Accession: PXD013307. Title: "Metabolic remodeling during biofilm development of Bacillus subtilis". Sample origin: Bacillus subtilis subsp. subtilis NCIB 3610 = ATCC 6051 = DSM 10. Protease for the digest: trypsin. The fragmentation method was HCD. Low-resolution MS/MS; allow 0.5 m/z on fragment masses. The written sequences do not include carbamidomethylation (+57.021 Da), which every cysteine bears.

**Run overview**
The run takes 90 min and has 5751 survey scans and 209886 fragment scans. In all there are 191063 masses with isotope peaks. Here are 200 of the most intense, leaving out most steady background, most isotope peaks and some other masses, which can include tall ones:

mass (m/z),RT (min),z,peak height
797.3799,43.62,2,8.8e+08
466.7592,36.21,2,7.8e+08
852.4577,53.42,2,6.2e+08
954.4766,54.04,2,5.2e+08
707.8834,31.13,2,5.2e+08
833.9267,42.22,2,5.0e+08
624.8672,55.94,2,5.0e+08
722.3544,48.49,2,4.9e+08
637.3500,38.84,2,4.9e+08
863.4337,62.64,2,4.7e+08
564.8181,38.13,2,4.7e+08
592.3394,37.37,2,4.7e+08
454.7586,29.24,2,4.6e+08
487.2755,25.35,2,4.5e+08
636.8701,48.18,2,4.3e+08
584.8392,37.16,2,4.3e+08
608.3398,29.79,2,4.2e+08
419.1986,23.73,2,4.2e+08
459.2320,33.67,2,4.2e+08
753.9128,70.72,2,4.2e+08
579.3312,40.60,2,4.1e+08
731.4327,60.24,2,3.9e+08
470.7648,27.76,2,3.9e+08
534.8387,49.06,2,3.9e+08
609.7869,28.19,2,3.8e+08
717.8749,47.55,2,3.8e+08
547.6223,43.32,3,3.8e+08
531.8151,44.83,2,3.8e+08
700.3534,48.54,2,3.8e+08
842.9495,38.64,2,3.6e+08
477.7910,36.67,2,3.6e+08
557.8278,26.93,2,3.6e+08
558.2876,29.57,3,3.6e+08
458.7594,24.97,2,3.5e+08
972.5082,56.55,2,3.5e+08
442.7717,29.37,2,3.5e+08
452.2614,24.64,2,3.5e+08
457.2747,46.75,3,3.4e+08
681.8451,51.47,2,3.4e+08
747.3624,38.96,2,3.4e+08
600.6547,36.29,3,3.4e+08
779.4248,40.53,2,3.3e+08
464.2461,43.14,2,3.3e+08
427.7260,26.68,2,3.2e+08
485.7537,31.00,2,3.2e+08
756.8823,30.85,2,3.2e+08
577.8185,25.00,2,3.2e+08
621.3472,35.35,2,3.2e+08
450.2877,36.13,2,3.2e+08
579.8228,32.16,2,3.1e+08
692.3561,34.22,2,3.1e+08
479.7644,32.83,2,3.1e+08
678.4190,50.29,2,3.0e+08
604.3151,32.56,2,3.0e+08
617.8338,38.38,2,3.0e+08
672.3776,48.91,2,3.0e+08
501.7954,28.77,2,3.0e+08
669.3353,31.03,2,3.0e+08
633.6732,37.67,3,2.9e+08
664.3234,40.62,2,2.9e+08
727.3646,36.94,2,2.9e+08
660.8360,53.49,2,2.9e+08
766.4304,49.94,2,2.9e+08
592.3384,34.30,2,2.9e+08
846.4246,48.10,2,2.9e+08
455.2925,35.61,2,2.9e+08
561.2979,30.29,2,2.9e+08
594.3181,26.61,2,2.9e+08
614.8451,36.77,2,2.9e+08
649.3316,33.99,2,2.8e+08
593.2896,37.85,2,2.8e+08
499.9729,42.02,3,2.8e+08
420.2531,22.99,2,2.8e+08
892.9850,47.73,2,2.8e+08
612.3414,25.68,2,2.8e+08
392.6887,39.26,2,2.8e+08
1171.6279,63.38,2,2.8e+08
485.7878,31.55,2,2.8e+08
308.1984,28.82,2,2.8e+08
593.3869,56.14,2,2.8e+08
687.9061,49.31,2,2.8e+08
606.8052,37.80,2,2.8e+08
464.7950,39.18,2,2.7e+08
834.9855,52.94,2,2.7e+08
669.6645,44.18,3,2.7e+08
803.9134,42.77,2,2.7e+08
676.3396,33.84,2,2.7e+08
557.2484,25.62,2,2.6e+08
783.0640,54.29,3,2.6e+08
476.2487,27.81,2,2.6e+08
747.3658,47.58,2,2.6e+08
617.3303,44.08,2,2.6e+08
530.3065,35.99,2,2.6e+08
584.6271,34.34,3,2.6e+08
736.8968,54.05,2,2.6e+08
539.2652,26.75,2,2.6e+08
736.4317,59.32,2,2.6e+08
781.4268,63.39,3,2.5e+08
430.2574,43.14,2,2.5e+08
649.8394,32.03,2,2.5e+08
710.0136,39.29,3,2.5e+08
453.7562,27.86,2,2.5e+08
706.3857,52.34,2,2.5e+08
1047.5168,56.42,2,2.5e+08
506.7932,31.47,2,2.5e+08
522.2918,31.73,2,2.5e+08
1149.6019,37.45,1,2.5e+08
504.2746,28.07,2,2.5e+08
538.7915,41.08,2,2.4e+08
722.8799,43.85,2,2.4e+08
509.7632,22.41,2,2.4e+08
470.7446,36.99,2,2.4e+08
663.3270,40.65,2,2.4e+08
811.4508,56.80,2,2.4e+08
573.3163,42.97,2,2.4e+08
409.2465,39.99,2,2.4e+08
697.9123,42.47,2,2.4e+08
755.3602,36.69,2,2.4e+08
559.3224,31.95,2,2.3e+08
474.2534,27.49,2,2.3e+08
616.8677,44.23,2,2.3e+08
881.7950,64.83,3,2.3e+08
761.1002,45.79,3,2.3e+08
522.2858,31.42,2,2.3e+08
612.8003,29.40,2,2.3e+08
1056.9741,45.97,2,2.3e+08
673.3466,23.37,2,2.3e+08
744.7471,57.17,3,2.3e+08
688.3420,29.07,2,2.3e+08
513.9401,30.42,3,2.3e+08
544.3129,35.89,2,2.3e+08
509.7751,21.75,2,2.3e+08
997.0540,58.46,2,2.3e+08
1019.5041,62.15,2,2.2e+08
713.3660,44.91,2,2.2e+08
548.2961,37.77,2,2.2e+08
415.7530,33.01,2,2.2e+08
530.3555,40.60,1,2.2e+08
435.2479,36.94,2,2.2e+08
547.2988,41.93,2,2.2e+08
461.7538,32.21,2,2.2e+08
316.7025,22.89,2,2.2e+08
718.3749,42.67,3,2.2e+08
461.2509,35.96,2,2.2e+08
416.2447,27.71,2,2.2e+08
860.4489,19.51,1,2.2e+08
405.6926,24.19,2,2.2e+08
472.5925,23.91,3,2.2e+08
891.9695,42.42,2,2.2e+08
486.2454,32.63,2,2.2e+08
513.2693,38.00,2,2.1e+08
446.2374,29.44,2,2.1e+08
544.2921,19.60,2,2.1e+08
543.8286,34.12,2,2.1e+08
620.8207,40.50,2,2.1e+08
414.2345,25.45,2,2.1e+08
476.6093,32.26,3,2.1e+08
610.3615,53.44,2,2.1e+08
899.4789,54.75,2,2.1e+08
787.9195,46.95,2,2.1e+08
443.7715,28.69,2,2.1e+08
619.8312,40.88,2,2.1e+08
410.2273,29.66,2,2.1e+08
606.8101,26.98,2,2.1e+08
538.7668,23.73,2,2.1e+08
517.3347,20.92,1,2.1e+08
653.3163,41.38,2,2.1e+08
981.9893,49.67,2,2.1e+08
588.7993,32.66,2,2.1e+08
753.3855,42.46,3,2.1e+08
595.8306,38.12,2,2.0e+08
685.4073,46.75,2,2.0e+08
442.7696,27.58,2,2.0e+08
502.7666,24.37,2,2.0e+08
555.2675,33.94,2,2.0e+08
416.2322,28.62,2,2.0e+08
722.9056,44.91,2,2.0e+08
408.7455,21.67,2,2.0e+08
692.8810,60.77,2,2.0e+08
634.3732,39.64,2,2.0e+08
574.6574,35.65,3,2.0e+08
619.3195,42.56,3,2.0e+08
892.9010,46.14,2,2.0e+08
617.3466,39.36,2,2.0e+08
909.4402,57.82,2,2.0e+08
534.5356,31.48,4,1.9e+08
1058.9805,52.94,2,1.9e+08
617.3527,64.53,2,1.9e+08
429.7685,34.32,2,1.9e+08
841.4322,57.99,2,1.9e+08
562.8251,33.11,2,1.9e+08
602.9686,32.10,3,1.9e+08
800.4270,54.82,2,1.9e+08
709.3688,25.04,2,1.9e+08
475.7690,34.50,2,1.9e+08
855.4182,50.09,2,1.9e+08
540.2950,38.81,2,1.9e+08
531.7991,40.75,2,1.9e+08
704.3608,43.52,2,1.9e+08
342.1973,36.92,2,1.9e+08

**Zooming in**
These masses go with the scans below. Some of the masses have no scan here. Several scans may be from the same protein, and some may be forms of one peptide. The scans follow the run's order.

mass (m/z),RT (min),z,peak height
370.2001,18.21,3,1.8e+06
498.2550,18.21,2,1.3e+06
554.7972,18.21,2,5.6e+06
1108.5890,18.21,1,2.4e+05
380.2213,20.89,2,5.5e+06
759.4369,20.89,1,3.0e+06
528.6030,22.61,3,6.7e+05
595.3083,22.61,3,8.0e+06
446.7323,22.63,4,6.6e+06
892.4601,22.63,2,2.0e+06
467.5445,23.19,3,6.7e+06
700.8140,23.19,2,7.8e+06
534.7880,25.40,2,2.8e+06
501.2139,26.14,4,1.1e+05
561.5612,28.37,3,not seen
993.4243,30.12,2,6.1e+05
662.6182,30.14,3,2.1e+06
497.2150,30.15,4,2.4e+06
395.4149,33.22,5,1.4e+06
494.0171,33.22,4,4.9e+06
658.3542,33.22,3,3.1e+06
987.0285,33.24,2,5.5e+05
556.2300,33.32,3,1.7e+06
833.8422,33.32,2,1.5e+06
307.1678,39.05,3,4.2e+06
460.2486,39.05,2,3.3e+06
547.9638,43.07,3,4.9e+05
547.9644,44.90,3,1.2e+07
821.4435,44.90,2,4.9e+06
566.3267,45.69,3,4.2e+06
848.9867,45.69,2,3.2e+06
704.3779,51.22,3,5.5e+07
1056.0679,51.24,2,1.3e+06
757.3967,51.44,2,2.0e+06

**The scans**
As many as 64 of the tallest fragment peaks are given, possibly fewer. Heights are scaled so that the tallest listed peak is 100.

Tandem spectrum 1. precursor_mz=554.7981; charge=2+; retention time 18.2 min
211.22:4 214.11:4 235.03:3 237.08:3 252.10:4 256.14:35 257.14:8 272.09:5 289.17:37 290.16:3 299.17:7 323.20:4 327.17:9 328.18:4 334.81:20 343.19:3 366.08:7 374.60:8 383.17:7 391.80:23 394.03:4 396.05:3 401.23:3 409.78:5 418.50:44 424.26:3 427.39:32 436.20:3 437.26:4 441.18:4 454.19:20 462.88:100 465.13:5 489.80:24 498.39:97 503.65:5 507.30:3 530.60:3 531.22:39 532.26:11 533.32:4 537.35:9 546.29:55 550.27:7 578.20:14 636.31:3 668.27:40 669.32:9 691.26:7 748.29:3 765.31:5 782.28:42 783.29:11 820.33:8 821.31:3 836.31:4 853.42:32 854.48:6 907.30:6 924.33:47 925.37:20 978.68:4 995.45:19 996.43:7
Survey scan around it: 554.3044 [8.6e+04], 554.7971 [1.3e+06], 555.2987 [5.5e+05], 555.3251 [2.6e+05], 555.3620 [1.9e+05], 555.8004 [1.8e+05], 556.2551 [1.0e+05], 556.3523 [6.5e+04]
Sequence: IAAANHIENR
Reliability: 99%
Fragment ions:
- y2, 289.17
- y4, 531.22
- y5, 668.27
- y5^2, 334.81
- y6, 782.28
- y6^2, 391.80
- y7, 853.42
- y7^2, 427.39
- y8, 924.33
- y8^2, 462.88
- y9, 995.45
- y9^2, 498.39
- b3, 256.14
- b4, 327.17
- b5, 441.18
- b6, 578.20
- b7, 691.26
- b8, 820.33
- y2-17, 272.09
- y6-17, 765.31
- y7-17, 836.31
- y8-17, 907.30
- b5-17, 424.26
- a4, 299.17
- a6, 550.27
- y4 M+1, 532.26
- y5 M+1, 669.32
- y6 M+1, 783.29
- b8 M+1, 821.31
- y7 M+1, 854.48
- y8 M+1, 925.37
- y9 M+1, 996.43

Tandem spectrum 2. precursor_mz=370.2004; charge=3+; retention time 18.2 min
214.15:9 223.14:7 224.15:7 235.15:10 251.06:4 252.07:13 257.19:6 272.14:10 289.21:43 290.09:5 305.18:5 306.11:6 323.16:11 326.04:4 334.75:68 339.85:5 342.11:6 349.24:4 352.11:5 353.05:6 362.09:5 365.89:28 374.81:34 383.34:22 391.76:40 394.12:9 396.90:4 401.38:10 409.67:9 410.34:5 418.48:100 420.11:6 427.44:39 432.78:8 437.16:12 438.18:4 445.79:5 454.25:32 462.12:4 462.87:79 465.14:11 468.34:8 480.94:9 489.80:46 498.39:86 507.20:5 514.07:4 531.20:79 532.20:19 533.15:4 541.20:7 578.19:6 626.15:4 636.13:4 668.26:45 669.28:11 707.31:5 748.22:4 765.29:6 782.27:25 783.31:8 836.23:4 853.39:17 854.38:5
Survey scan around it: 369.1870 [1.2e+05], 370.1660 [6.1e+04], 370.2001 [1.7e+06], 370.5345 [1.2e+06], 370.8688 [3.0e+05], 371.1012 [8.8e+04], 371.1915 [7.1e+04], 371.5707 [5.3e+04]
Same neutral mass as scan 1, in a different charge state and at about the same time. Shared peaks include that scan's y5, y5^2, y6, y6^2, y7, y7^2, y8^2 and y9^2.
Sequence: IAAANHIENR
Reliability: 99%
Fragment ions:
- y2, 289.21
- y4, 531.20
- y5, 668.26
- y5^2, 334.75
- y6, 782.27
- y6^2, 391.76
- y7, 853.39
- y7^2, 427.44
- y8^2, 462.87
- y9^2, 498.39
- b6, 578.19
- y2-17, 272.14
- y4 M+1, 532.20
- y5 M+1, 669.28
- y6 M+1, 783.31
- y7 M+1, 854.38

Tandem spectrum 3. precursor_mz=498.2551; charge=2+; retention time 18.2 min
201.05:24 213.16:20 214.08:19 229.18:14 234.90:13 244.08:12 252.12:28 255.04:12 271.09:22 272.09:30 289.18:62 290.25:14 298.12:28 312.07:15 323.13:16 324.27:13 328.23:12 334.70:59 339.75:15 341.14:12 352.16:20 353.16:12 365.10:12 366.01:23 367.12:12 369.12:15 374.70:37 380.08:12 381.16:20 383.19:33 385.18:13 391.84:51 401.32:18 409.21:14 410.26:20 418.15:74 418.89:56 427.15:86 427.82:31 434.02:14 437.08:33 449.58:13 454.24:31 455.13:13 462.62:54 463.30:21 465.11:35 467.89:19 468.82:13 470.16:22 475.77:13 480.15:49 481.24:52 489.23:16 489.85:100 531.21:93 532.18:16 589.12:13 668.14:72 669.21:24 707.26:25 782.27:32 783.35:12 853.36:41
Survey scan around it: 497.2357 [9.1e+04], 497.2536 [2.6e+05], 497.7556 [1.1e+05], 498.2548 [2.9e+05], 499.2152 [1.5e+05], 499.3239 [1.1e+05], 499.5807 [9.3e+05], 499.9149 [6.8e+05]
Against scan 2, this peptide measures about 113.08 Da lighter. The two peak together, so the shorter may have broken off the longer in the ion source. The peaks in common include scan 2's y4, y5, y5^2, y6, y6^2, y7, y7^2 and y8^2. Shifted by that mass: that scan's b6 to 465.11 (b5 here).
Sequence: AAANHIENR
Reliability: 99%
Fragment ions:
- y2, 289.18
- y3, 418.15
- y4, 531.21
- y5, 668.14
- y5^2, 334.70
- y6, 782.27
- y6^2, 391.84
- y7, 853.36
- y7^2, 427.15
- y8^2, 462.62
- b3, 214.08
- b4, 328.23
- b5, 465.11
- b7, 707.26
- y2-18, 271.09
- y2-17, 272.09
- precursor-18^2, 489.23
- y4 M+1, 532.18
- y5 M+1, 669.21
- y6 M+1, 783.35

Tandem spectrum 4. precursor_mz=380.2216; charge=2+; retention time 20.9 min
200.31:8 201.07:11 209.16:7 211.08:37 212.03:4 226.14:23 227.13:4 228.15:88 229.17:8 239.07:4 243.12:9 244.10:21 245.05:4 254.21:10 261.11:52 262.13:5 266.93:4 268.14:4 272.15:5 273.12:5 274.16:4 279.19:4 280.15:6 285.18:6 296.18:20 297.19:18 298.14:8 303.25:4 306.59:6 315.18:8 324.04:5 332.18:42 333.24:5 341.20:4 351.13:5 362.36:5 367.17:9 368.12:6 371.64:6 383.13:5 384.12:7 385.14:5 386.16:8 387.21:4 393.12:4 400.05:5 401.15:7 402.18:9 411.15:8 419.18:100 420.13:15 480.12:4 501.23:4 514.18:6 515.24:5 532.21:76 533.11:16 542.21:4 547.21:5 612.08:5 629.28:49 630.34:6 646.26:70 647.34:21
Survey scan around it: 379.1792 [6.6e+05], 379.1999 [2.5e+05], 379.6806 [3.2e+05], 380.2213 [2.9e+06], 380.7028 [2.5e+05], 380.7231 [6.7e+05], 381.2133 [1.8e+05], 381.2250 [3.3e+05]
Sequence: LNISANK
Reliability: 98%
Fragment ions:
- y2, 261.11
- y3, 332.18
- y4, 419.18
- y5, 532.21
- y6, 646.26
- b2, 228.15
- b3, 341.20
- y2-18, 243.12
- y2-17, 244.10
- y3-17, 315.18
- y4-18, 401.15
- y4-17, 402.18
- y4-18^2, 201.07
- b2-17, 211.08
- b4-17, 411.15
- y4 M+1, 420.13
- y5 M+1, 533.11
- y6 M+1, 647.34

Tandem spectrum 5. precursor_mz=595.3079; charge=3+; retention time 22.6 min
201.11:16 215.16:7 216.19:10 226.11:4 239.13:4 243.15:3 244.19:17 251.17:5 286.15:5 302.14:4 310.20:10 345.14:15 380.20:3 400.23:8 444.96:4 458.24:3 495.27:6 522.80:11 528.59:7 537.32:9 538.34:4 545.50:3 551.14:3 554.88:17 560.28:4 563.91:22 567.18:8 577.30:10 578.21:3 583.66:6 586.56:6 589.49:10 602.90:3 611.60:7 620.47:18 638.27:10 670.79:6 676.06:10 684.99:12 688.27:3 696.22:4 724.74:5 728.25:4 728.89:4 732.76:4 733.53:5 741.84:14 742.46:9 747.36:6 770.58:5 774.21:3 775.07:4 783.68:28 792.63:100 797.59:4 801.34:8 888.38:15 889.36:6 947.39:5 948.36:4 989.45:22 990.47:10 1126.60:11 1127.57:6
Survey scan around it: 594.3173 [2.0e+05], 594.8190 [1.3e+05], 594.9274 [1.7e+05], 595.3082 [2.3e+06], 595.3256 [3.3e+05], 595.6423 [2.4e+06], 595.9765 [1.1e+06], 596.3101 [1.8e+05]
Sequence: SLTNELHTSYTHRPK
Reliability: 99%
Fragment ions:
- y2, 244.19
- y3, 400.23
- y4, 537.32
- y5, 638.27
- y6, 801.34
- y7, 888.38
- y7^2, 444.96
- y8, 989.45
- y9, 1126.60
- y9^2, 563.91
- y10^2, 620.47
- y11^2, 684.99
- y12^2, 741.84
- y13^2, 792.63
- b2, 201.11
- b3, 302.14
- y2-18, 226.11
- y9-18^2, 554.88
- y11-18^2, 676.06
- precursor-18^3, 589.49
- y4 M+1, 538.34
- y7 M+1, 889.36
- y8 M+1, 990.47
- y9 M+1, 1127.57

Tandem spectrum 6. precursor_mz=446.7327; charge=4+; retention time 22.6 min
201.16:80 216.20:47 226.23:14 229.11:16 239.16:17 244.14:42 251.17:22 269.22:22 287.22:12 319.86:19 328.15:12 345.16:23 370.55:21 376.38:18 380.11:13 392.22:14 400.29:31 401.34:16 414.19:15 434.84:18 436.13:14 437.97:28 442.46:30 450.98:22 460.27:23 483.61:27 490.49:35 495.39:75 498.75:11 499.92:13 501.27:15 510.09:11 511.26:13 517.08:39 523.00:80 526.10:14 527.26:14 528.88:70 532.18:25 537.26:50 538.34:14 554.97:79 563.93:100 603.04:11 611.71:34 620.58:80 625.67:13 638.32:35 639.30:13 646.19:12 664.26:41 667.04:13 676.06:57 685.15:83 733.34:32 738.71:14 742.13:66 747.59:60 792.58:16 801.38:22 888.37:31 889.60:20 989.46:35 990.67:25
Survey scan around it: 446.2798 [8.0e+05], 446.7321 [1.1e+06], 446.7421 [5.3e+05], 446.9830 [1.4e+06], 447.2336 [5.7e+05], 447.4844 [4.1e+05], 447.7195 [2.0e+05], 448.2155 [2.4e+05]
The same neutral mass as scan 5, in a different charge state and at about the same time. Recurring here: that scan's y6, y7, y8, y9^2, y10^2, y11^2, y12^2 and y13^2.
Sequence: SLTNELHTSYTHRPK
Reliability: 99%
Fragment ions:
- y2, 244.14
- y3, 400.29
- y4, 537.26
- y4^2, 269.22
- y5, 638.32
- y5^2, 319.86
- y6, 801.38
- y7, 888.37
- y8, 989.46
- y8^2, 495.39
- y9^2, 563.93
- y10^2, 620.58
- y10^3, 414.19
- y11^2, 685.15
- y12^2, 742.13
- y13^2, 792.58
- y13^3, 528.88
- b2, 201.16
- b5-18, 527.26
- precursor-18^4, 442.46
- y4 M+1, 538.34
- y5 M+1, 639.30

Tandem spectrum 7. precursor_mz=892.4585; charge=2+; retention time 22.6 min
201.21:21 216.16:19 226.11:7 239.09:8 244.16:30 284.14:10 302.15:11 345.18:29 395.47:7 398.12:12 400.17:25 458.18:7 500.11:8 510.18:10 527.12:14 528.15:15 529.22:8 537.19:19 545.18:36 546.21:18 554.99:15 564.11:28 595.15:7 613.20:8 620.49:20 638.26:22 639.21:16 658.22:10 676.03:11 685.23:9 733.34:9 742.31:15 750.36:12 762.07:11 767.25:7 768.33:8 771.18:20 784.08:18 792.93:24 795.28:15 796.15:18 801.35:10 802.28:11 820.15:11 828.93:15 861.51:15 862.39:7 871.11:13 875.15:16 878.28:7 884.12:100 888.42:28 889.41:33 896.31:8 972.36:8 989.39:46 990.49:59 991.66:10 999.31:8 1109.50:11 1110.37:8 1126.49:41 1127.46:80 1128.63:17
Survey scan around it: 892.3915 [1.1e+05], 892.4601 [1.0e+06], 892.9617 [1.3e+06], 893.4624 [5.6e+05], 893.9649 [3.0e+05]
Same neutral mass as scan 5, at another charge and at about the same time. Recurring here: scan 5's y3, y4, y5, y6, y7, y8, y9 and y10^2.
Sequence: SLTNELHTSYTHRPK
Reliability: 99%
Fragment ions:
- y2, 244.16
- y3, 400.17
- y4, 537.19
- y5, 638.26
- y6, 801.35
- y7, 888.42
- y8, 989.39
- y9, 1126.49
- y10^2, 620.49
- b3, 302.15
- b5, 545.18
- b6, 658.22
- b7, 795.28
- b8, 896.31
- y2-18, 226.11
- y9-17, 1109.50
- b3-18, 284.14
- b4-18, 398.12
- b5-18, 527.12
- b5-17, 528.15
- b8-18, 878.28
- a7, 767.25
- y9-17 M+1, 1110.37

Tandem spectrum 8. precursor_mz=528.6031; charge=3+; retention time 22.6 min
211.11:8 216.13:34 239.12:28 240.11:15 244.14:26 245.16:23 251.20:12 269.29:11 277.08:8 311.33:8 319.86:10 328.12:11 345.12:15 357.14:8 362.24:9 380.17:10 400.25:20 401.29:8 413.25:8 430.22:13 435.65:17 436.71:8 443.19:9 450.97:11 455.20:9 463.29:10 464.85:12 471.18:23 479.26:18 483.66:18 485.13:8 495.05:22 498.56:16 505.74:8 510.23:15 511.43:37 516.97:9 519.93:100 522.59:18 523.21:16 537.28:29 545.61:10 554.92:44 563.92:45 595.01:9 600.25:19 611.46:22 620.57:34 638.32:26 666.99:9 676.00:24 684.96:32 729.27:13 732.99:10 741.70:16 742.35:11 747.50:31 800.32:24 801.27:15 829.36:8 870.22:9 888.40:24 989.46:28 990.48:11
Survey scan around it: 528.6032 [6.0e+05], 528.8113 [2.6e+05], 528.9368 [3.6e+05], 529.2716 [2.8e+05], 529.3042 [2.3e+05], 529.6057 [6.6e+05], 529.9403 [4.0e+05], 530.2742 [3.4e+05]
Compared with scan 6, this peptide measures about 200.11 Da lighter. The two peak together, so the shorter may have broken off the longer in the ion source. Recurring here: scan 6's y5, y5^2, y7, y8, y9^2, y10^2, y11^2 and y12^2.
Sequence: TNELHTSYTHRPK
Reliability: 99%
Fragment ions:
- y2, 244.14
- y3, 400.25
- y4, 537.28
- y4^2, 269.29
- y5, 638.32
- y5^2, 319.86
- y7, 888.40
- y8, 989.46
- y9^2, 563.92
- y10^2, 620.57
- y11^2, 684.96
- y12^2, 742.35
- b2, 216.13
- b3, 345.12
- y9-18^2, 554.92
- b3-17, 328.12
- b8-18^2, 464.85
- a4, 430.22
- precursor-18^3, 522.59
- y8 M+1, 990.48

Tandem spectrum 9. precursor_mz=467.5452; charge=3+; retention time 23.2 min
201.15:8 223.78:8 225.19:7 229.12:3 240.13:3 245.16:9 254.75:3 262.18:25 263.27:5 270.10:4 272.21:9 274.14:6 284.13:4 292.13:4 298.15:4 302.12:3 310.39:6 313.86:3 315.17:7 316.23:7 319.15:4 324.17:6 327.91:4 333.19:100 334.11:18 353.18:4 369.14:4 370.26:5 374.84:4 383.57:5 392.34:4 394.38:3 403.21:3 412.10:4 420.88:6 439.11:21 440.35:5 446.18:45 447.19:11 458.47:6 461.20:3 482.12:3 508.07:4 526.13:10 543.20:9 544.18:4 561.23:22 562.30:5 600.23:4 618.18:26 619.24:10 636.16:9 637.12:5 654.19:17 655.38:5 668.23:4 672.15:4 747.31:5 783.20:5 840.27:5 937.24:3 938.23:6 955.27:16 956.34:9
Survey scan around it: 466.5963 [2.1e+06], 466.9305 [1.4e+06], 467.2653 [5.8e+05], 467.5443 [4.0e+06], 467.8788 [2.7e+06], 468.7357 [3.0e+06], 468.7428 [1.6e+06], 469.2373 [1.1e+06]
Sequence: DWHSQEGDIASR
Reliability: 99%
Fragment ions:
- y2, 262.18
- y3, 333.19
- y4, 446.18
- y4^2, 223.78
- y5, 561.23
- y6, 618.18
- y7, 747.31
- b2, 302.12
- b3, 439.11
- b4, 526.13
- b5, 654.19
- b6, 783.20
- b7, 840.27
- b8, 955.27
- y2-17, 245.16
- y5-18, 543.20
- b5-18, 636.16
- b8-18, 937.24
- a2, 274.14
- y4 M+1, 447.19
- y5 M+1, 562.30
- y6 M+1, 619.24
- b5 M+1, 655.38
- b8 M+1, 956.34

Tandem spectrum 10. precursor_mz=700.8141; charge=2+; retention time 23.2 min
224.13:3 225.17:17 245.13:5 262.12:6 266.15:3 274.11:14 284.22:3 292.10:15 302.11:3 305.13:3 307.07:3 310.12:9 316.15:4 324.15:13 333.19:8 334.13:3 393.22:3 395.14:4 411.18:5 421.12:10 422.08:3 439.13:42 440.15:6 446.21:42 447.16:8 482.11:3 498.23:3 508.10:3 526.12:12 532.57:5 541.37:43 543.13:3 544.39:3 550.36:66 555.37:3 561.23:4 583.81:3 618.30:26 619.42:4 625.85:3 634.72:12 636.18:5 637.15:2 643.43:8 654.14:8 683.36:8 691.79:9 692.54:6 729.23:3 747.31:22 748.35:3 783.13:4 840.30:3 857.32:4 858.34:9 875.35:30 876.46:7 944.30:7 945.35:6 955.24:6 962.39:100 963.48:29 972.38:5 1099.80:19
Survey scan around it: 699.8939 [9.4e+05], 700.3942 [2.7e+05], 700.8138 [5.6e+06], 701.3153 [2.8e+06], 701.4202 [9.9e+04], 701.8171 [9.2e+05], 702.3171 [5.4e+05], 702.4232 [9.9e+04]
The same neutral mass as scan 9, at another charge and at about the same time. Shared peaks include scan 9's b7, b8, y2, y3, y4, y5, y6 and y7.
Sequence: DWHSQEGDIASR
Reliability: 99%
Fragment ions:
- y2, 262.12
- y3, 333.19
- y4, 446.21
- y5, 561.23
- y6, 618.30
- y6^2, 310.12
- y7, 747.31
- y8, 875.35
- y9, 962.39
- y10^2, 550.36
- b2, 302.11
- b3, 439.13
- b4, 526.12
- b5, 654.14
- b6, 783.13
- b7, 840.30
- b8, 955.24
- y2-17, 245.13
- y3-17, 316.15
- y7-18, 729.23
- y8-18, 857.32
- y8-17, 858.34
- y9-18, 944.30
- y10-18^2, 541.37
- b3-18, 421.12
- b4-18, 508.10
- b5-18, 636.18
- a2, 274.11
- a3, 411.18
- a4, 498.23
- precursor-18^2, 691.79
- b3 M+1, 440.15
- y4 M+1, 447.16
- y6 M+1, 619.42
- y7 M+1, 748.35
- y8 M+1, 876.46
- y9 M+1, 963.48

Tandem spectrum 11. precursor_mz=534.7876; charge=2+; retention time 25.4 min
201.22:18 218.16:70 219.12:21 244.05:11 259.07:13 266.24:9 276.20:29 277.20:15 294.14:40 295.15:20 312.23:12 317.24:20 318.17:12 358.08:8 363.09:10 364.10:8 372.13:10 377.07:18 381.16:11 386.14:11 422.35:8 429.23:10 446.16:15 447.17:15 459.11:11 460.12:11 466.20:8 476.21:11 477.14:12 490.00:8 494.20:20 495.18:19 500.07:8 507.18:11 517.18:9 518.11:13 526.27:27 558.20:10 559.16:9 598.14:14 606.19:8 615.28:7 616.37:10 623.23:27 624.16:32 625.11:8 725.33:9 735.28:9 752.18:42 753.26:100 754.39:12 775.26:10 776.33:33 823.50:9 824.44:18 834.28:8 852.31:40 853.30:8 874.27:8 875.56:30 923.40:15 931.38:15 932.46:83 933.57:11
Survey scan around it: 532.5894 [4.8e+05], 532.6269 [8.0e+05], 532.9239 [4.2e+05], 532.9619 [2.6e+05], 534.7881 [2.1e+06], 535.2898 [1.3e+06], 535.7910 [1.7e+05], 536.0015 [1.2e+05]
Sequence: HGVSLEEVAK
Reliability: 99%
Fragment ions:
- y2, 218.16
- y3, 317.24
- y4, 446.16
- y7, 775.26
- y8, 874.27
- y9, 931.38
- b3, 294.14
- b4, 381.16
- b5, 494.20
- b6, 623.23
- b7, 752.18
- b3-18, 276.20
- b4-18, 363.09
- b5-18, 476.21
- b6-17, 606.19
- a3, 266.24
- y9^2 or a5, 466.20

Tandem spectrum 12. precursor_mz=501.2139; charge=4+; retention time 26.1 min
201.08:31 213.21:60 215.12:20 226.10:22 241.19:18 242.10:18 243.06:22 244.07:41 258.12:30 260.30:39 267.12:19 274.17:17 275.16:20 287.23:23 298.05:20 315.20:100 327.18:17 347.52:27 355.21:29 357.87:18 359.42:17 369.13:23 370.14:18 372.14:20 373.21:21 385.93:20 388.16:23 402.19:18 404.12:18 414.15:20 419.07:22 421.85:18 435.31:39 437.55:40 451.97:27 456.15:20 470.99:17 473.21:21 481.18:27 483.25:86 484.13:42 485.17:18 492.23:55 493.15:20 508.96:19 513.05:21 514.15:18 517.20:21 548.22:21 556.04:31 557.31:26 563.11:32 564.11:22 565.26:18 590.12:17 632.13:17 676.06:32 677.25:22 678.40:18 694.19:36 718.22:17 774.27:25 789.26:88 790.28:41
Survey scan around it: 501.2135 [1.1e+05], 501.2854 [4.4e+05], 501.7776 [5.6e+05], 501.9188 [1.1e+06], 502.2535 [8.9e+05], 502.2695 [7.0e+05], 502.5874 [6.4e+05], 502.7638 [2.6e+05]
Sequence: YRDLQM[Oxidation]YNCWHEDR
Reliability: 90%
Fragment ions:
- y3, 419.07
- y4, 556.04
- y8^2, 590.12
- b4, 548.22
- b5, 676.06

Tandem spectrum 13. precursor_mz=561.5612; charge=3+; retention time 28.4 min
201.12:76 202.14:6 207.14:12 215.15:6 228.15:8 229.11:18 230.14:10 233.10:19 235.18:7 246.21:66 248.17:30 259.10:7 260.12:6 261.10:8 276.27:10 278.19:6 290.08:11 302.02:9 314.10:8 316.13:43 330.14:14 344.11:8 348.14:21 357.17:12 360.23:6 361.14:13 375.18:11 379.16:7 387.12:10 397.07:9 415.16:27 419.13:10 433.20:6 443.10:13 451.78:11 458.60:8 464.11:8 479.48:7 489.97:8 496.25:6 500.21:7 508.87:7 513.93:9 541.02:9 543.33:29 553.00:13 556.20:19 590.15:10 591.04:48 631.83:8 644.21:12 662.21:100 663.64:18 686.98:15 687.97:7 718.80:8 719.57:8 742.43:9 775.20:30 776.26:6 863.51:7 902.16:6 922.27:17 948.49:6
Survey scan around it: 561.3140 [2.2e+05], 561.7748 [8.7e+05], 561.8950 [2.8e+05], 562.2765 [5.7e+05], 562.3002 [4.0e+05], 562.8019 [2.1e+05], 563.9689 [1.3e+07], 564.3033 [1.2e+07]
Against scan 12, this peptide measures about 319.16 Da lighter. Shared peaks include that scan's y3, y4 and y8^2. Shifted by that mass: that scan's b4 to 229.11 (b2 here), b5 to 357.17 (b3 here).
Sequence: DLQM[Oxidation]YNCWHEDR
Reliability: 99%
Fragment ions:
- y2, 290.08
- y3, 419.13
- y4, 556.20
- y5, 742.43
- y6, 902.16
- y6^2, 451.78
- y7^2, 508.87
- y8^2, 590.15
- y9^2, 663.64
- b2, 229.11
- b3, 357.17
- y10-18^2, 718.80
- a2, 201.12

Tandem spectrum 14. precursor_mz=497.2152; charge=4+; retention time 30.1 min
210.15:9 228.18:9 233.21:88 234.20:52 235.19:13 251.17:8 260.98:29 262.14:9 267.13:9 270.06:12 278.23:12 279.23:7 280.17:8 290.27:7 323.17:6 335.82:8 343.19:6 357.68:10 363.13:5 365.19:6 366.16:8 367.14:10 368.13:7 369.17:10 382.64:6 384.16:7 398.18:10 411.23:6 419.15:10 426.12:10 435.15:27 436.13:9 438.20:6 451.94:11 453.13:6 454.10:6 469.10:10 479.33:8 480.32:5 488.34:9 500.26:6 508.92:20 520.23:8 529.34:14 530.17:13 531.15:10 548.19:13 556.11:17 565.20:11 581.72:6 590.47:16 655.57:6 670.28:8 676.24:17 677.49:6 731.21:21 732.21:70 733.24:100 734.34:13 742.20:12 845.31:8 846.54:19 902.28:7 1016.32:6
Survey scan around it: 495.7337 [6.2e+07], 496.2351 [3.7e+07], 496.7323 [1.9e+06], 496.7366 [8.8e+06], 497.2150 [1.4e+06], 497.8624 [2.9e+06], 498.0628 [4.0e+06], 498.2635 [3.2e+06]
Against scan 12, this peptide measures about 15.99 Da lighter. The peaks in common include scan 12's b4, b5, y3, y4 and y8^2.
Sequence: YRDLQMYNCWHEDR
Reliability: 99%
Fragment ions:
- y3, 419.15
- y3^2, 210.15
- y4, 556.11
- y5, 742.20
- y6, 902.28
- y7, 1016.32
- y7^2, 508.92
- y8^2, 590.47
- y9^2, 655.57
- b3, 435.15
- b4, 548.19
- b5, 676.24
- a4, 520.23
- b3 M+1, 436.13

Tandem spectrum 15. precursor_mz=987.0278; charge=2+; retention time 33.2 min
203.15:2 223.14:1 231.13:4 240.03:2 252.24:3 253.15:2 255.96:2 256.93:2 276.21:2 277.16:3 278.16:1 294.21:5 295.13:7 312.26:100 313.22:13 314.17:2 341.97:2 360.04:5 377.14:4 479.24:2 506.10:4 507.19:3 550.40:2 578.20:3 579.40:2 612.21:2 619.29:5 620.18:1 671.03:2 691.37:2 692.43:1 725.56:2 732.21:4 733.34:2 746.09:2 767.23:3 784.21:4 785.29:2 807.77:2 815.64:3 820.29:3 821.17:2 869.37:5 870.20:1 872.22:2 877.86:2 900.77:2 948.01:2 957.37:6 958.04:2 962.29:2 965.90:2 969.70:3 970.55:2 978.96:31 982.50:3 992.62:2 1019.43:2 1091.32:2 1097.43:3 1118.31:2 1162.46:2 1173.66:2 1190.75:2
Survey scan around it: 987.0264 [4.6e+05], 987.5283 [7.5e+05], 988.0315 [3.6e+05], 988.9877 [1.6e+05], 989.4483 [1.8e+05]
Relative to scan 1, this peptide measures about 864.46 Da heavier. The peaks in common include scan 1's b6, b7 and b8.
Sequence: IAAANHIENRVPFLDHR
Reliability: 90%
Fragment ions:
- y2, 312.26
- y6, 784.21
- b6, 578.20
- b7, 691.37
- b8, 820.29
- y2-18, 294.21
- y2-17, 295.13
- precursor-17^2, 978.96
- y6 M+1, 785.29
- b8 M+1, 821.17

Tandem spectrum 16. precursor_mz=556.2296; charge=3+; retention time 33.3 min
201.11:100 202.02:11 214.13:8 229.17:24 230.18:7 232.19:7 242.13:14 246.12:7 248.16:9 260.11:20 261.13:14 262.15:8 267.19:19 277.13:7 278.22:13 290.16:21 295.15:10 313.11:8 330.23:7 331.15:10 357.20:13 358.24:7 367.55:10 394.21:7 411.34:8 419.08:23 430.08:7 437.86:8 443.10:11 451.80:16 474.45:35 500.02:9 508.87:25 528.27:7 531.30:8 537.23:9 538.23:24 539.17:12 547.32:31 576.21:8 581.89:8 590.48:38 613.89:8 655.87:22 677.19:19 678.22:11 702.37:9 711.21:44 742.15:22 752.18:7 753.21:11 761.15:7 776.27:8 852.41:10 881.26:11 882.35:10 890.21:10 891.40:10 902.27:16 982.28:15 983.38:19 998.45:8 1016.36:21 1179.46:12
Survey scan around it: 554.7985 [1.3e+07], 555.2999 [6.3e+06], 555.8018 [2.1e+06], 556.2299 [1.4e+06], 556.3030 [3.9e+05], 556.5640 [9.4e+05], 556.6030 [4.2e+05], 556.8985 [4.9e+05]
Compared with scan 13, the neutral mass is about 15.99 Da lighter. Recurring here: that scan's b3, y2, y3, y5, y6, y6^2, y7^2 and y8^2. Moved by the same mass, divided by the ion's charge: scan 13's y9^2 to 655.87.
Sequence: DLQMYNCWHEDR
Reliability: 99%
Fragment ions:
- y2, 290.16
- y3, 419.08
- y5, 742.15
- y6, 902.27
- y6^2, 451.80
- y7, 1016.36
- y7^2, 508.87
- y8, 1179.46
- y8^2, 590.48
- y9^2, 655.87
- y9^3, 437.86
- y11^2, 776.27
- b2, 229.17
- b3, 357.20
- y4-18, 538.23
- y7-18, 998.45
- y10-18^3, 474.45
- b8-18^2, 547.32
- a2, 201.11
- y10-18^2 or y10-17^2, 711.21

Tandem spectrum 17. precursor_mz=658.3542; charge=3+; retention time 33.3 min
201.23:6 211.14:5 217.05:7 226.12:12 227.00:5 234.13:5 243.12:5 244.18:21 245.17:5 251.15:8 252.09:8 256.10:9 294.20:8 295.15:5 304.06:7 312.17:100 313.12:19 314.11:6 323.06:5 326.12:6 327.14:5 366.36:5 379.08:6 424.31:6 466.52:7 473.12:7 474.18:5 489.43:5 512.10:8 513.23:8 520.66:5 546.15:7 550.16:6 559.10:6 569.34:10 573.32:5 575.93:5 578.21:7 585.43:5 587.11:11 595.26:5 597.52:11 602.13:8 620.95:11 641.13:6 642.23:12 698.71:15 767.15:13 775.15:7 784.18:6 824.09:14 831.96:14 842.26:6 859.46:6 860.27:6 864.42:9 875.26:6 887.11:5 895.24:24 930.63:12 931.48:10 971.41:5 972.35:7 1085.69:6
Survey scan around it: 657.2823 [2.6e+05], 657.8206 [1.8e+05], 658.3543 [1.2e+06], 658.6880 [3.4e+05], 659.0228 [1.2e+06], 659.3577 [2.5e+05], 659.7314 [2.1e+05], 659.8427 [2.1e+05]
Relative to scan 1, the neutral mass is about 864.46 Da heavier. Recurring here: that scan's b3 and b6. Moved by the same mass, divided by the ion's charge: scan 1's y5^2 to 767.15 (y12^2 here), y6^2 to 824.09 (y13^2 here), y7^2 to 859.46 (y14^2 here), y8^2 to 895.24 (y15^2 here), y9^2 to 930.63 (y16^2 here).
Sequence: IAAANHIENRVPFLDHR
Reliability: 99%
Fragment ions:
- y2, 312.17
- y10^2, 642.23
- y11^2, 698.71
- y12^2, 767.15
- y13^2, 824.09
- y14^2, 859.46
- y15^2, 895.24
- y16^2, 930.63
- y16^3, 620.95
- b3, 256.10
- b6, 578.21
- y2-18, 294.20

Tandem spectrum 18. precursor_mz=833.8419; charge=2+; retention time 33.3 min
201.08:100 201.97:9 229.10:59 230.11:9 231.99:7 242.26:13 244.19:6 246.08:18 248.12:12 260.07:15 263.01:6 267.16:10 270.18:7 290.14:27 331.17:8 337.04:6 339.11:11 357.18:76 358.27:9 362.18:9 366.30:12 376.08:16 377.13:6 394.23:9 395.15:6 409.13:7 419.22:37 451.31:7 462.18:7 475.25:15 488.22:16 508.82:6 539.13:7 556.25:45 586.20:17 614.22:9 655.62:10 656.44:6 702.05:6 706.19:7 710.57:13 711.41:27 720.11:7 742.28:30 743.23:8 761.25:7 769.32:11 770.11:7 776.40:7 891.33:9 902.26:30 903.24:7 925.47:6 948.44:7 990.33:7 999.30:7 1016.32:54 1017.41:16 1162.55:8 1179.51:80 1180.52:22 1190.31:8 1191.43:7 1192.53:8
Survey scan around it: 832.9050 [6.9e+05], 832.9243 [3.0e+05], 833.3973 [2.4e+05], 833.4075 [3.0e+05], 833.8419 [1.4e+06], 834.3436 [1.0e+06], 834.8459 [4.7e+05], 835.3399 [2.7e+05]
The same neutral mass as scan 16, at another charge and at about the same time. Shared peaks include scan 16's y2, y3, y5, y6, y7, y7^2, y8 and y11^2.
Sequence: DLQMYNCWHEDR
Reliability: 99%
Fragment ions:
- y2, 290.14
- y3, 419.22
- y4, 556.25
- y5, 742.28
- y6, 902.26
- y7, 1016.32
- y7^2, 508.82
- y8, 1179.51
- y11^2, 776.40
- b2, 229.10
- b3, 357.18
- b4, 488.22
- b7, 925.47
- y4-17, 539.13
- y7-17, 999.30
- b3-18, 339.11
- a2, 201.08
- b3 M+1, 358.27
- y5 M+1, 743.23
- y6 M+1, 903.24
- y7 M+1, 1017.41
- y8 M+1, 1180.52

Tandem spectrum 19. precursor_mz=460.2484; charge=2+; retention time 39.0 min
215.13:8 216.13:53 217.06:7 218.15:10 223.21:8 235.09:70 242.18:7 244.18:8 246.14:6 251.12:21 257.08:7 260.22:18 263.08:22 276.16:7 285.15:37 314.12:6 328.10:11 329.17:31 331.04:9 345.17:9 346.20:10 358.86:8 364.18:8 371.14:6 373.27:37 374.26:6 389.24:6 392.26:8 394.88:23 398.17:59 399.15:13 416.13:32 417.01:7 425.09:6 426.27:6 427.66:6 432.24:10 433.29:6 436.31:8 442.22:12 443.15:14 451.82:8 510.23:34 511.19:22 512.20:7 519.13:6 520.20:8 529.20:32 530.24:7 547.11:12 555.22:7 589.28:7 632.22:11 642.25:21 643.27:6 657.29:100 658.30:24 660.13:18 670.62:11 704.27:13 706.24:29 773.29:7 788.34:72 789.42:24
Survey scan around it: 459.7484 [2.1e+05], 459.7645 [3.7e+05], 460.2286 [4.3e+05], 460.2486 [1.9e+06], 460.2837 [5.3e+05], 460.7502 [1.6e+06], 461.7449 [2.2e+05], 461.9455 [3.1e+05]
Sequence: MMFHLLK
Reliability: 99%
Fragment ions:
- y2, 260.22
- y3, 373.27
- y4, 510.23
- y5, 657.29
- y5^2, 329.17
- y6, 788.34
- y6^2, 394.88
- b2, 263.08
- b4, 547.11
- b5, 660.13
- b6, 773.29
- y2-18, 242.18
- b4-18, 529.20
- b5-18, 642.25
- a2, 235.09
- a4, 519.13
- y3 M+1, 374.26
- b4-18 M+1, 530.24
- b5-18 M+1, 643.27
- y5 M+1, 658.30
- y6 M+1, 789.42

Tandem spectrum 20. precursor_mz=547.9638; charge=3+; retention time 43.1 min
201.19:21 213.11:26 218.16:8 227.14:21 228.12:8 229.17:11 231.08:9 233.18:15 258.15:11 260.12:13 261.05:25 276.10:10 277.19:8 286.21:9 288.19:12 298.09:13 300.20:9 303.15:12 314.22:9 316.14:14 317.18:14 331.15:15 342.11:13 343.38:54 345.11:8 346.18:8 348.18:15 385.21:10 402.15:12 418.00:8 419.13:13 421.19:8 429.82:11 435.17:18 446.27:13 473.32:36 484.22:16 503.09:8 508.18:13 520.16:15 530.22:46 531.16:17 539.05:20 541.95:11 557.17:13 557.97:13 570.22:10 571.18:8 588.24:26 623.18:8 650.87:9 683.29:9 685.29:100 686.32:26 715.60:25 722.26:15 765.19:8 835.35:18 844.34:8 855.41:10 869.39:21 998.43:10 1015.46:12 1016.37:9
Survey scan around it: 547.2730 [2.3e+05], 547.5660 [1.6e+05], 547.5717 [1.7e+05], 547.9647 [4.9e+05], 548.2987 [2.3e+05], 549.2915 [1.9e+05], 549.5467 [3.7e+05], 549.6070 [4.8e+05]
Sequence: LVEWVCGIPDGLRK
Reliability: 99%
Fragment ions:
- y2, 303.15
- y4, 473.32
- y5, 588.24
- y6, 685.29
- y6^2, 343.38
- y8, 855.41
- y9, 1015.46
- y9^2, 508.18
- y11^2, 650.87
- y12^2, 715.60
- y13^2, 765.19
- b2, 213.11
- b3, 342.11
- b7, 844.34
- a3 or b5^2, 314.22
- y6 M+1, 686.32
- y9 M+1, 1016.37

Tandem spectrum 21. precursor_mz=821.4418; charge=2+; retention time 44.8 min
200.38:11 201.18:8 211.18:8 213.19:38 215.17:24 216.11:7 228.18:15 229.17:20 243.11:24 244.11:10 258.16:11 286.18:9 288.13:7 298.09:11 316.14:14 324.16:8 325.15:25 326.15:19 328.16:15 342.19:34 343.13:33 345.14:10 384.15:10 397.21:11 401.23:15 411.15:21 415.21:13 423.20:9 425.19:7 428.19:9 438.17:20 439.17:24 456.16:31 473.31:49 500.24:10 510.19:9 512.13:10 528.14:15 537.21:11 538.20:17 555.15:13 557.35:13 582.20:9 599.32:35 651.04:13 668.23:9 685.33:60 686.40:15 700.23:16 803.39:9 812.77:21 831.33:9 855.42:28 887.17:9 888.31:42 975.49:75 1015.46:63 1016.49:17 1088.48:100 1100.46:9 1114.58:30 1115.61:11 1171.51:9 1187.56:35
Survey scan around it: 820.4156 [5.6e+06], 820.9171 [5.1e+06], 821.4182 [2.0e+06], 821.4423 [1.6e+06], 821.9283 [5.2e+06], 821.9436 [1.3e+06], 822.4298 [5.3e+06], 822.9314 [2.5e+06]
The same neutral mass as scan 20, in a different charge state, but 2 min later. Recurring here: scan 20's b2, b3, y4, y6, y8, y9 and y11^2.
Sequence: LVEWVCGIPDGLRK
Reliability: 99%
Fragment ions:
- y4, 473.31
- y6, 685.33
- y8, 855.42
- y8^2, 428.19
- y9, 1015.46
- y10, 1114.58
- y11^2, 651.04
- b2, 213.19
- b3, 342.19
- b4, 528.14
- y2-17, 286.18
- b3-18, 324.16
- b4-18, 510.19
- a4, 500.24
- a5, 599.32
- y6 M+1, 686.40
- y9 M+1, 1016.49
- y10 M+1, 1115.61

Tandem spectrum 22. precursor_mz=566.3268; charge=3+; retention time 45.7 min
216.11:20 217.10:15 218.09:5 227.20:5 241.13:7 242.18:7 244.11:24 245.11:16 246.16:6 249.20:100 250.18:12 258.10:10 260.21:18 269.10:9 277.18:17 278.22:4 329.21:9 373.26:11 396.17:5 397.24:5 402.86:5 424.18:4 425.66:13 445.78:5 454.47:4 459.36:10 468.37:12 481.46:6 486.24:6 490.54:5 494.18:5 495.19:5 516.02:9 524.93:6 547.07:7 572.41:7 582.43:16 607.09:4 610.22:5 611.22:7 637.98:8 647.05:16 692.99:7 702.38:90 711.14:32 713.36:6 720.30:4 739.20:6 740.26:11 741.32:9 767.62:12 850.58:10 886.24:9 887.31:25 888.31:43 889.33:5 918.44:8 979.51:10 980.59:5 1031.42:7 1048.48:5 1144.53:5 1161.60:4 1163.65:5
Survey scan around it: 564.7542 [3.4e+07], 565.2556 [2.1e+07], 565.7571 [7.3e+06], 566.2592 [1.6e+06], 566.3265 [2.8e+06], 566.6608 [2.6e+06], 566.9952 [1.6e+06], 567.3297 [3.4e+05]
Sequence: YIQEAIEHNIILIK
Reliability: 99%
Fragment ions:
- y2, 260.21
- y3, 373.26
- y4, 486.24
- y6, 713.36
- y7, 850.58
- y8, 979.51
- y8^2, 490.54
- y9^2, 547.07
- y10, 1163.65
- y11^2, 647.05
- y12^2, 711.14
- y13^2, 767.62
- b2, 277.18
- b7^2, 424.18
- y4-18, 468.37
- y11-18^2, 637.98
- a2, 249.20
- y7^2 or y11-18^3, 425.66
- y10^2 or y5-17, 582.43
- y12-18^2 or y12-17^2, 702.38
- y8 M+1, 980.59

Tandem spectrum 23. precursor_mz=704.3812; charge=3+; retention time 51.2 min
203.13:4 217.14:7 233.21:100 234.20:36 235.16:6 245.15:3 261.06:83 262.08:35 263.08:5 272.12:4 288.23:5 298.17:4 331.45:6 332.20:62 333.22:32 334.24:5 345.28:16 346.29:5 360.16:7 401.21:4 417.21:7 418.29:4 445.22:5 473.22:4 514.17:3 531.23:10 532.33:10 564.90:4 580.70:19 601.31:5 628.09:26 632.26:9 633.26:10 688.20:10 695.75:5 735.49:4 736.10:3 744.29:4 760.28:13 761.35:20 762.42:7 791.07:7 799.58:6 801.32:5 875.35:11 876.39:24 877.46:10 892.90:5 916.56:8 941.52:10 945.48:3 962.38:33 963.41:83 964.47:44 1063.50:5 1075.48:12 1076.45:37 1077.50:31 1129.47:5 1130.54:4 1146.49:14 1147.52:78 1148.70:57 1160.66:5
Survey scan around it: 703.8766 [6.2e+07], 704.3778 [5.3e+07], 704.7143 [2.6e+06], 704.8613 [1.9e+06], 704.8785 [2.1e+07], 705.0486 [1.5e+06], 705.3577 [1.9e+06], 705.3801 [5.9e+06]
Sequence: ETPSVQLDITSHLESITIK
Reliability: 90%
Fragment ions:
- y10^2, 564.90
- y13^2, 735.49
- y14^2, 799.58
- y17^3, 628.09
- b16^2, 876.39
- a2, 203.13

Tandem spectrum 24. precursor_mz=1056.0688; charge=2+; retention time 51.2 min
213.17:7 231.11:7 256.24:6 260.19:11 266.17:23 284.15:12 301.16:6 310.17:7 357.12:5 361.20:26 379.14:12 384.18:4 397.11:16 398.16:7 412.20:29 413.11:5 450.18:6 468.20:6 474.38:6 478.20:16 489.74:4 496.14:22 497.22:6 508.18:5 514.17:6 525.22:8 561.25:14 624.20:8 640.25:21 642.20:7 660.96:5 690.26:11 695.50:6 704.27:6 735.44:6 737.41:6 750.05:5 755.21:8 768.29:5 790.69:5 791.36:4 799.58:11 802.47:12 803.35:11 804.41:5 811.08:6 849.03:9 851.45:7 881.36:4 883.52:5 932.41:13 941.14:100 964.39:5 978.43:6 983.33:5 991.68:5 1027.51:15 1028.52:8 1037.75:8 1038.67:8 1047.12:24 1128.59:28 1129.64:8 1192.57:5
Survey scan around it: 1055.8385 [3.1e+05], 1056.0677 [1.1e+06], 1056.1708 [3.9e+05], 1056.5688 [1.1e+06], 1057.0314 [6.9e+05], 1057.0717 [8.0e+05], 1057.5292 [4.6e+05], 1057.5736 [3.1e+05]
Sequence: ETPSVQLDITSHLESITIK
Reliability: 99%
Fragment ions:
- y2, 260.19
- y3, 361.20
- y4, 474.38
- y5, 561.25
- y6, 690.26
- y9, 1027.51
- y10, 1128.59
- y13^2, 735.44
- y14^2, 799.58
- y15^2, 849.03
- y17^2, 941.14
- y18^2, 991.68
- b2, 231.11
- b5, 514.17
- b6, 642.20
- b7, 755.21
- b9, 983.33
- b2-18, 213.17
- b3-18, 310.17
- b4-18, 397.11
- b5-18, 496.14
- b6-18, 624.20
- b7-18, 737.41
- precursor-18^2, 1047.12
- b5-18 M+1, 497.22
- y9 M+1, 1028.52
- y10 M+1, 1129.64

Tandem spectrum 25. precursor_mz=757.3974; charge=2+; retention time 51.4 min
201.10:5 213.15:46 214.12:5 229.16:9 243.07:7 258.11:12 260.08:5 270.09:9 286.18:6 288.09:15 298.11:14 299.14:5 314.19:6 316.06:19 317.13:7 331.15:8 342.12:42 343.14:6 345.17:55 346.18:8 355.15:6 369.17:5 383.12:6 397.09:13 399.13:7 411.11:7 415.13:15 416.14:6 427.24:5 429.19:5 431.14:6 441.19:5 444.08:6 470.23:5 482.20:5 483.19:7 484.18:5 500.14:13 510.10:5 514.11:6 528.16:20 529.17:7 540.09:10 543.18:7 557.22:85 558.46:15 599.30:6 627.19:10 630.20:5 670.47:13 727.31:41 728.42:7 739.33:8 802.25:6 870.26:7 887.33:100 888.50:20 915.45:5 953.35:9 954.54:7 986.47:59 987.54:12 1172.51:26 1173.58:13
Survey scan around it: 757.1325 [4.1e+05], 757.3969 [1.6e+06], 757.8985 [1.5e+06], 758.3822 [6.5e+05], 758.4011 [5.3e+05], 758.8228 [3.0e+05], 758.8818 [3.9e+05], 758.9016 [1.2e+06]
Against scan 21, the neutral mass is about 128.09 Da lighter. The peaks in common include that scan's b2, b3 and b4. Shifted by that mass: that scan's y4 to 345.17 (y3 here), y6 to 557.22 (y5 here), y8 to 727.31 (y7 here), y9 to 887.33 (y8 here), y10 to 986.47 (y9 here).
Sequence: LVEWVCGIPDGLR
Reliability: 99%
Fragment ions:
- y2, 288.09
- y3, 345.17
- y5, 557.22
- y7, 727.31
- y8, 887.33
- y9, 986.47
- y10, 1172.51
- b2, 213.15
- b3, 342.12
- b4, 528.16
- b5, 627.19
- y2-18, 270.09
- y8-17, 870.26
- b4-18, 510.10
- a3, 314.19
- a4, 500.14
- a5, 599.30
- b4 M+1, 529.17
- y7 M+1, 728.42
- y8 M+1, 888.50
- y9 M+1, 987.54
- y10 M+1, 1173.58

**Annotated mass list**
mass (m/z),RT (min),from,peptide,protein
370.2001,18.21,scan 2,IAAANHIENR,asnH
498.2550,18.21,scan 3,AAANHIENR,asnH
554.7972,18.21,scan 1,IAAANHIENR,asnH
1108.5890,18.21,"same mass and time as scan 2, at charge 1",IAAANHIENR,asnH
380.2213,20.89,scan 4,LNISANK,asnH
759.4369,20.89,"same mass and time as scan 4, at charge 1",LNISANK,asnH
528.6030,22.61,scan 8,TNELHTSYTHRPK,asnH
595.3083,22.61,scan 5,SLTNELHTSYTHRPK,asnH
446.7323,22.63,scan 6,SLTNELHTSYTHRPK,asnH
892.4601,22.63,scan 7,SLTNELHTSYTHRPK,asnH
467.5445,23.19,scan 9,DWHSQEGDIASR,asnH
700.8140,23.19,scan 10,DWHSQEGDIASR,asnH
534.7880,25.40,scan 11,HGVSLEEVAK,asnH
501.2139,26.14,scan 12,YRDLQM[Oxidation]YNCWHEDR,asnH
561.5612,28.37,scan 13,DLQM[Oxidation]YNCWHEDR,asnH
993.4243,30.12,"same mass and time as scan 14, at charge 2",YRDLQMYNCWHEDR,asnH
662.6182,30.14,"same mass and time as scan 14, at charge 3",YRDLQMYNCWHEDR,asnH
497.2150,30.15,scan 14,YRDLQMYNCWHEDR,asnH
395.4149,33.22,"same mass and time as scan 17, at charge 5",IAAANHIENRVPFLDHR,asnH
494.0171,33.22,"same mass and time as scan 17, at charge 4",IAAANHIENRVPFLDHR,asnH
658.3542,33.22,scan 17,IAAANHIENRVPFLDHR,asnH
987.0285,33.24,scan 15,IAAANHIENRVPFLDHR,asnH
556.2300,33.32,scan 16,DLQMYNCWHEDR,asnH
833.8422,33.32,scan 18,DLQMYNCWHEDR,asnH
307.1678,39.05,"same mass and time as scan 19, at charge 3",MMFHLLK,asnH
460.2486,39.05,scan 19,MMFHLLK,asnH
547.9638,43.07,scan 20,LVEWVCGIPDGLRK,asnH
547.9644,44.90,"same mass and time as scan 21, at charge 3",LVEWVCGIPDGLRK,asnH
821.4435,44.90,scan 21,LVEWVCGIPDGLRK,asnH
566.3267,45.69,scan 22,YIQEAIEHNIILIK,asnH
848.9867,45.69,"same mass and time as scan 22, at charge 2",YIQEAIEHNIILIK,asnH
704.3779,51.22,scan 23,ETPSVQLDITSHLESITIK,asnH
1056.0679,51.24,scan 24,ETPSVQLDITSHLESITIK,asnH
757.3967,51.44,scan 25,LVEWVCGIPDGLR,asnH

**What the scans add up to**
- Scans 1, 2, 3, 4, 5, 6, 7, 8, 9, 10, 11, 12, 13, 14, 15, 16, 17, 18, 19, 20, 21, 22, 23, 24 and 25: 15 peptides of Asparagine synthetase [glutamine-hydrolyzing] 2 (asnH, P42113). These scans cover residues 461-505, 517-531, 546-552, 611-648 and 714-737 of its 747 residues.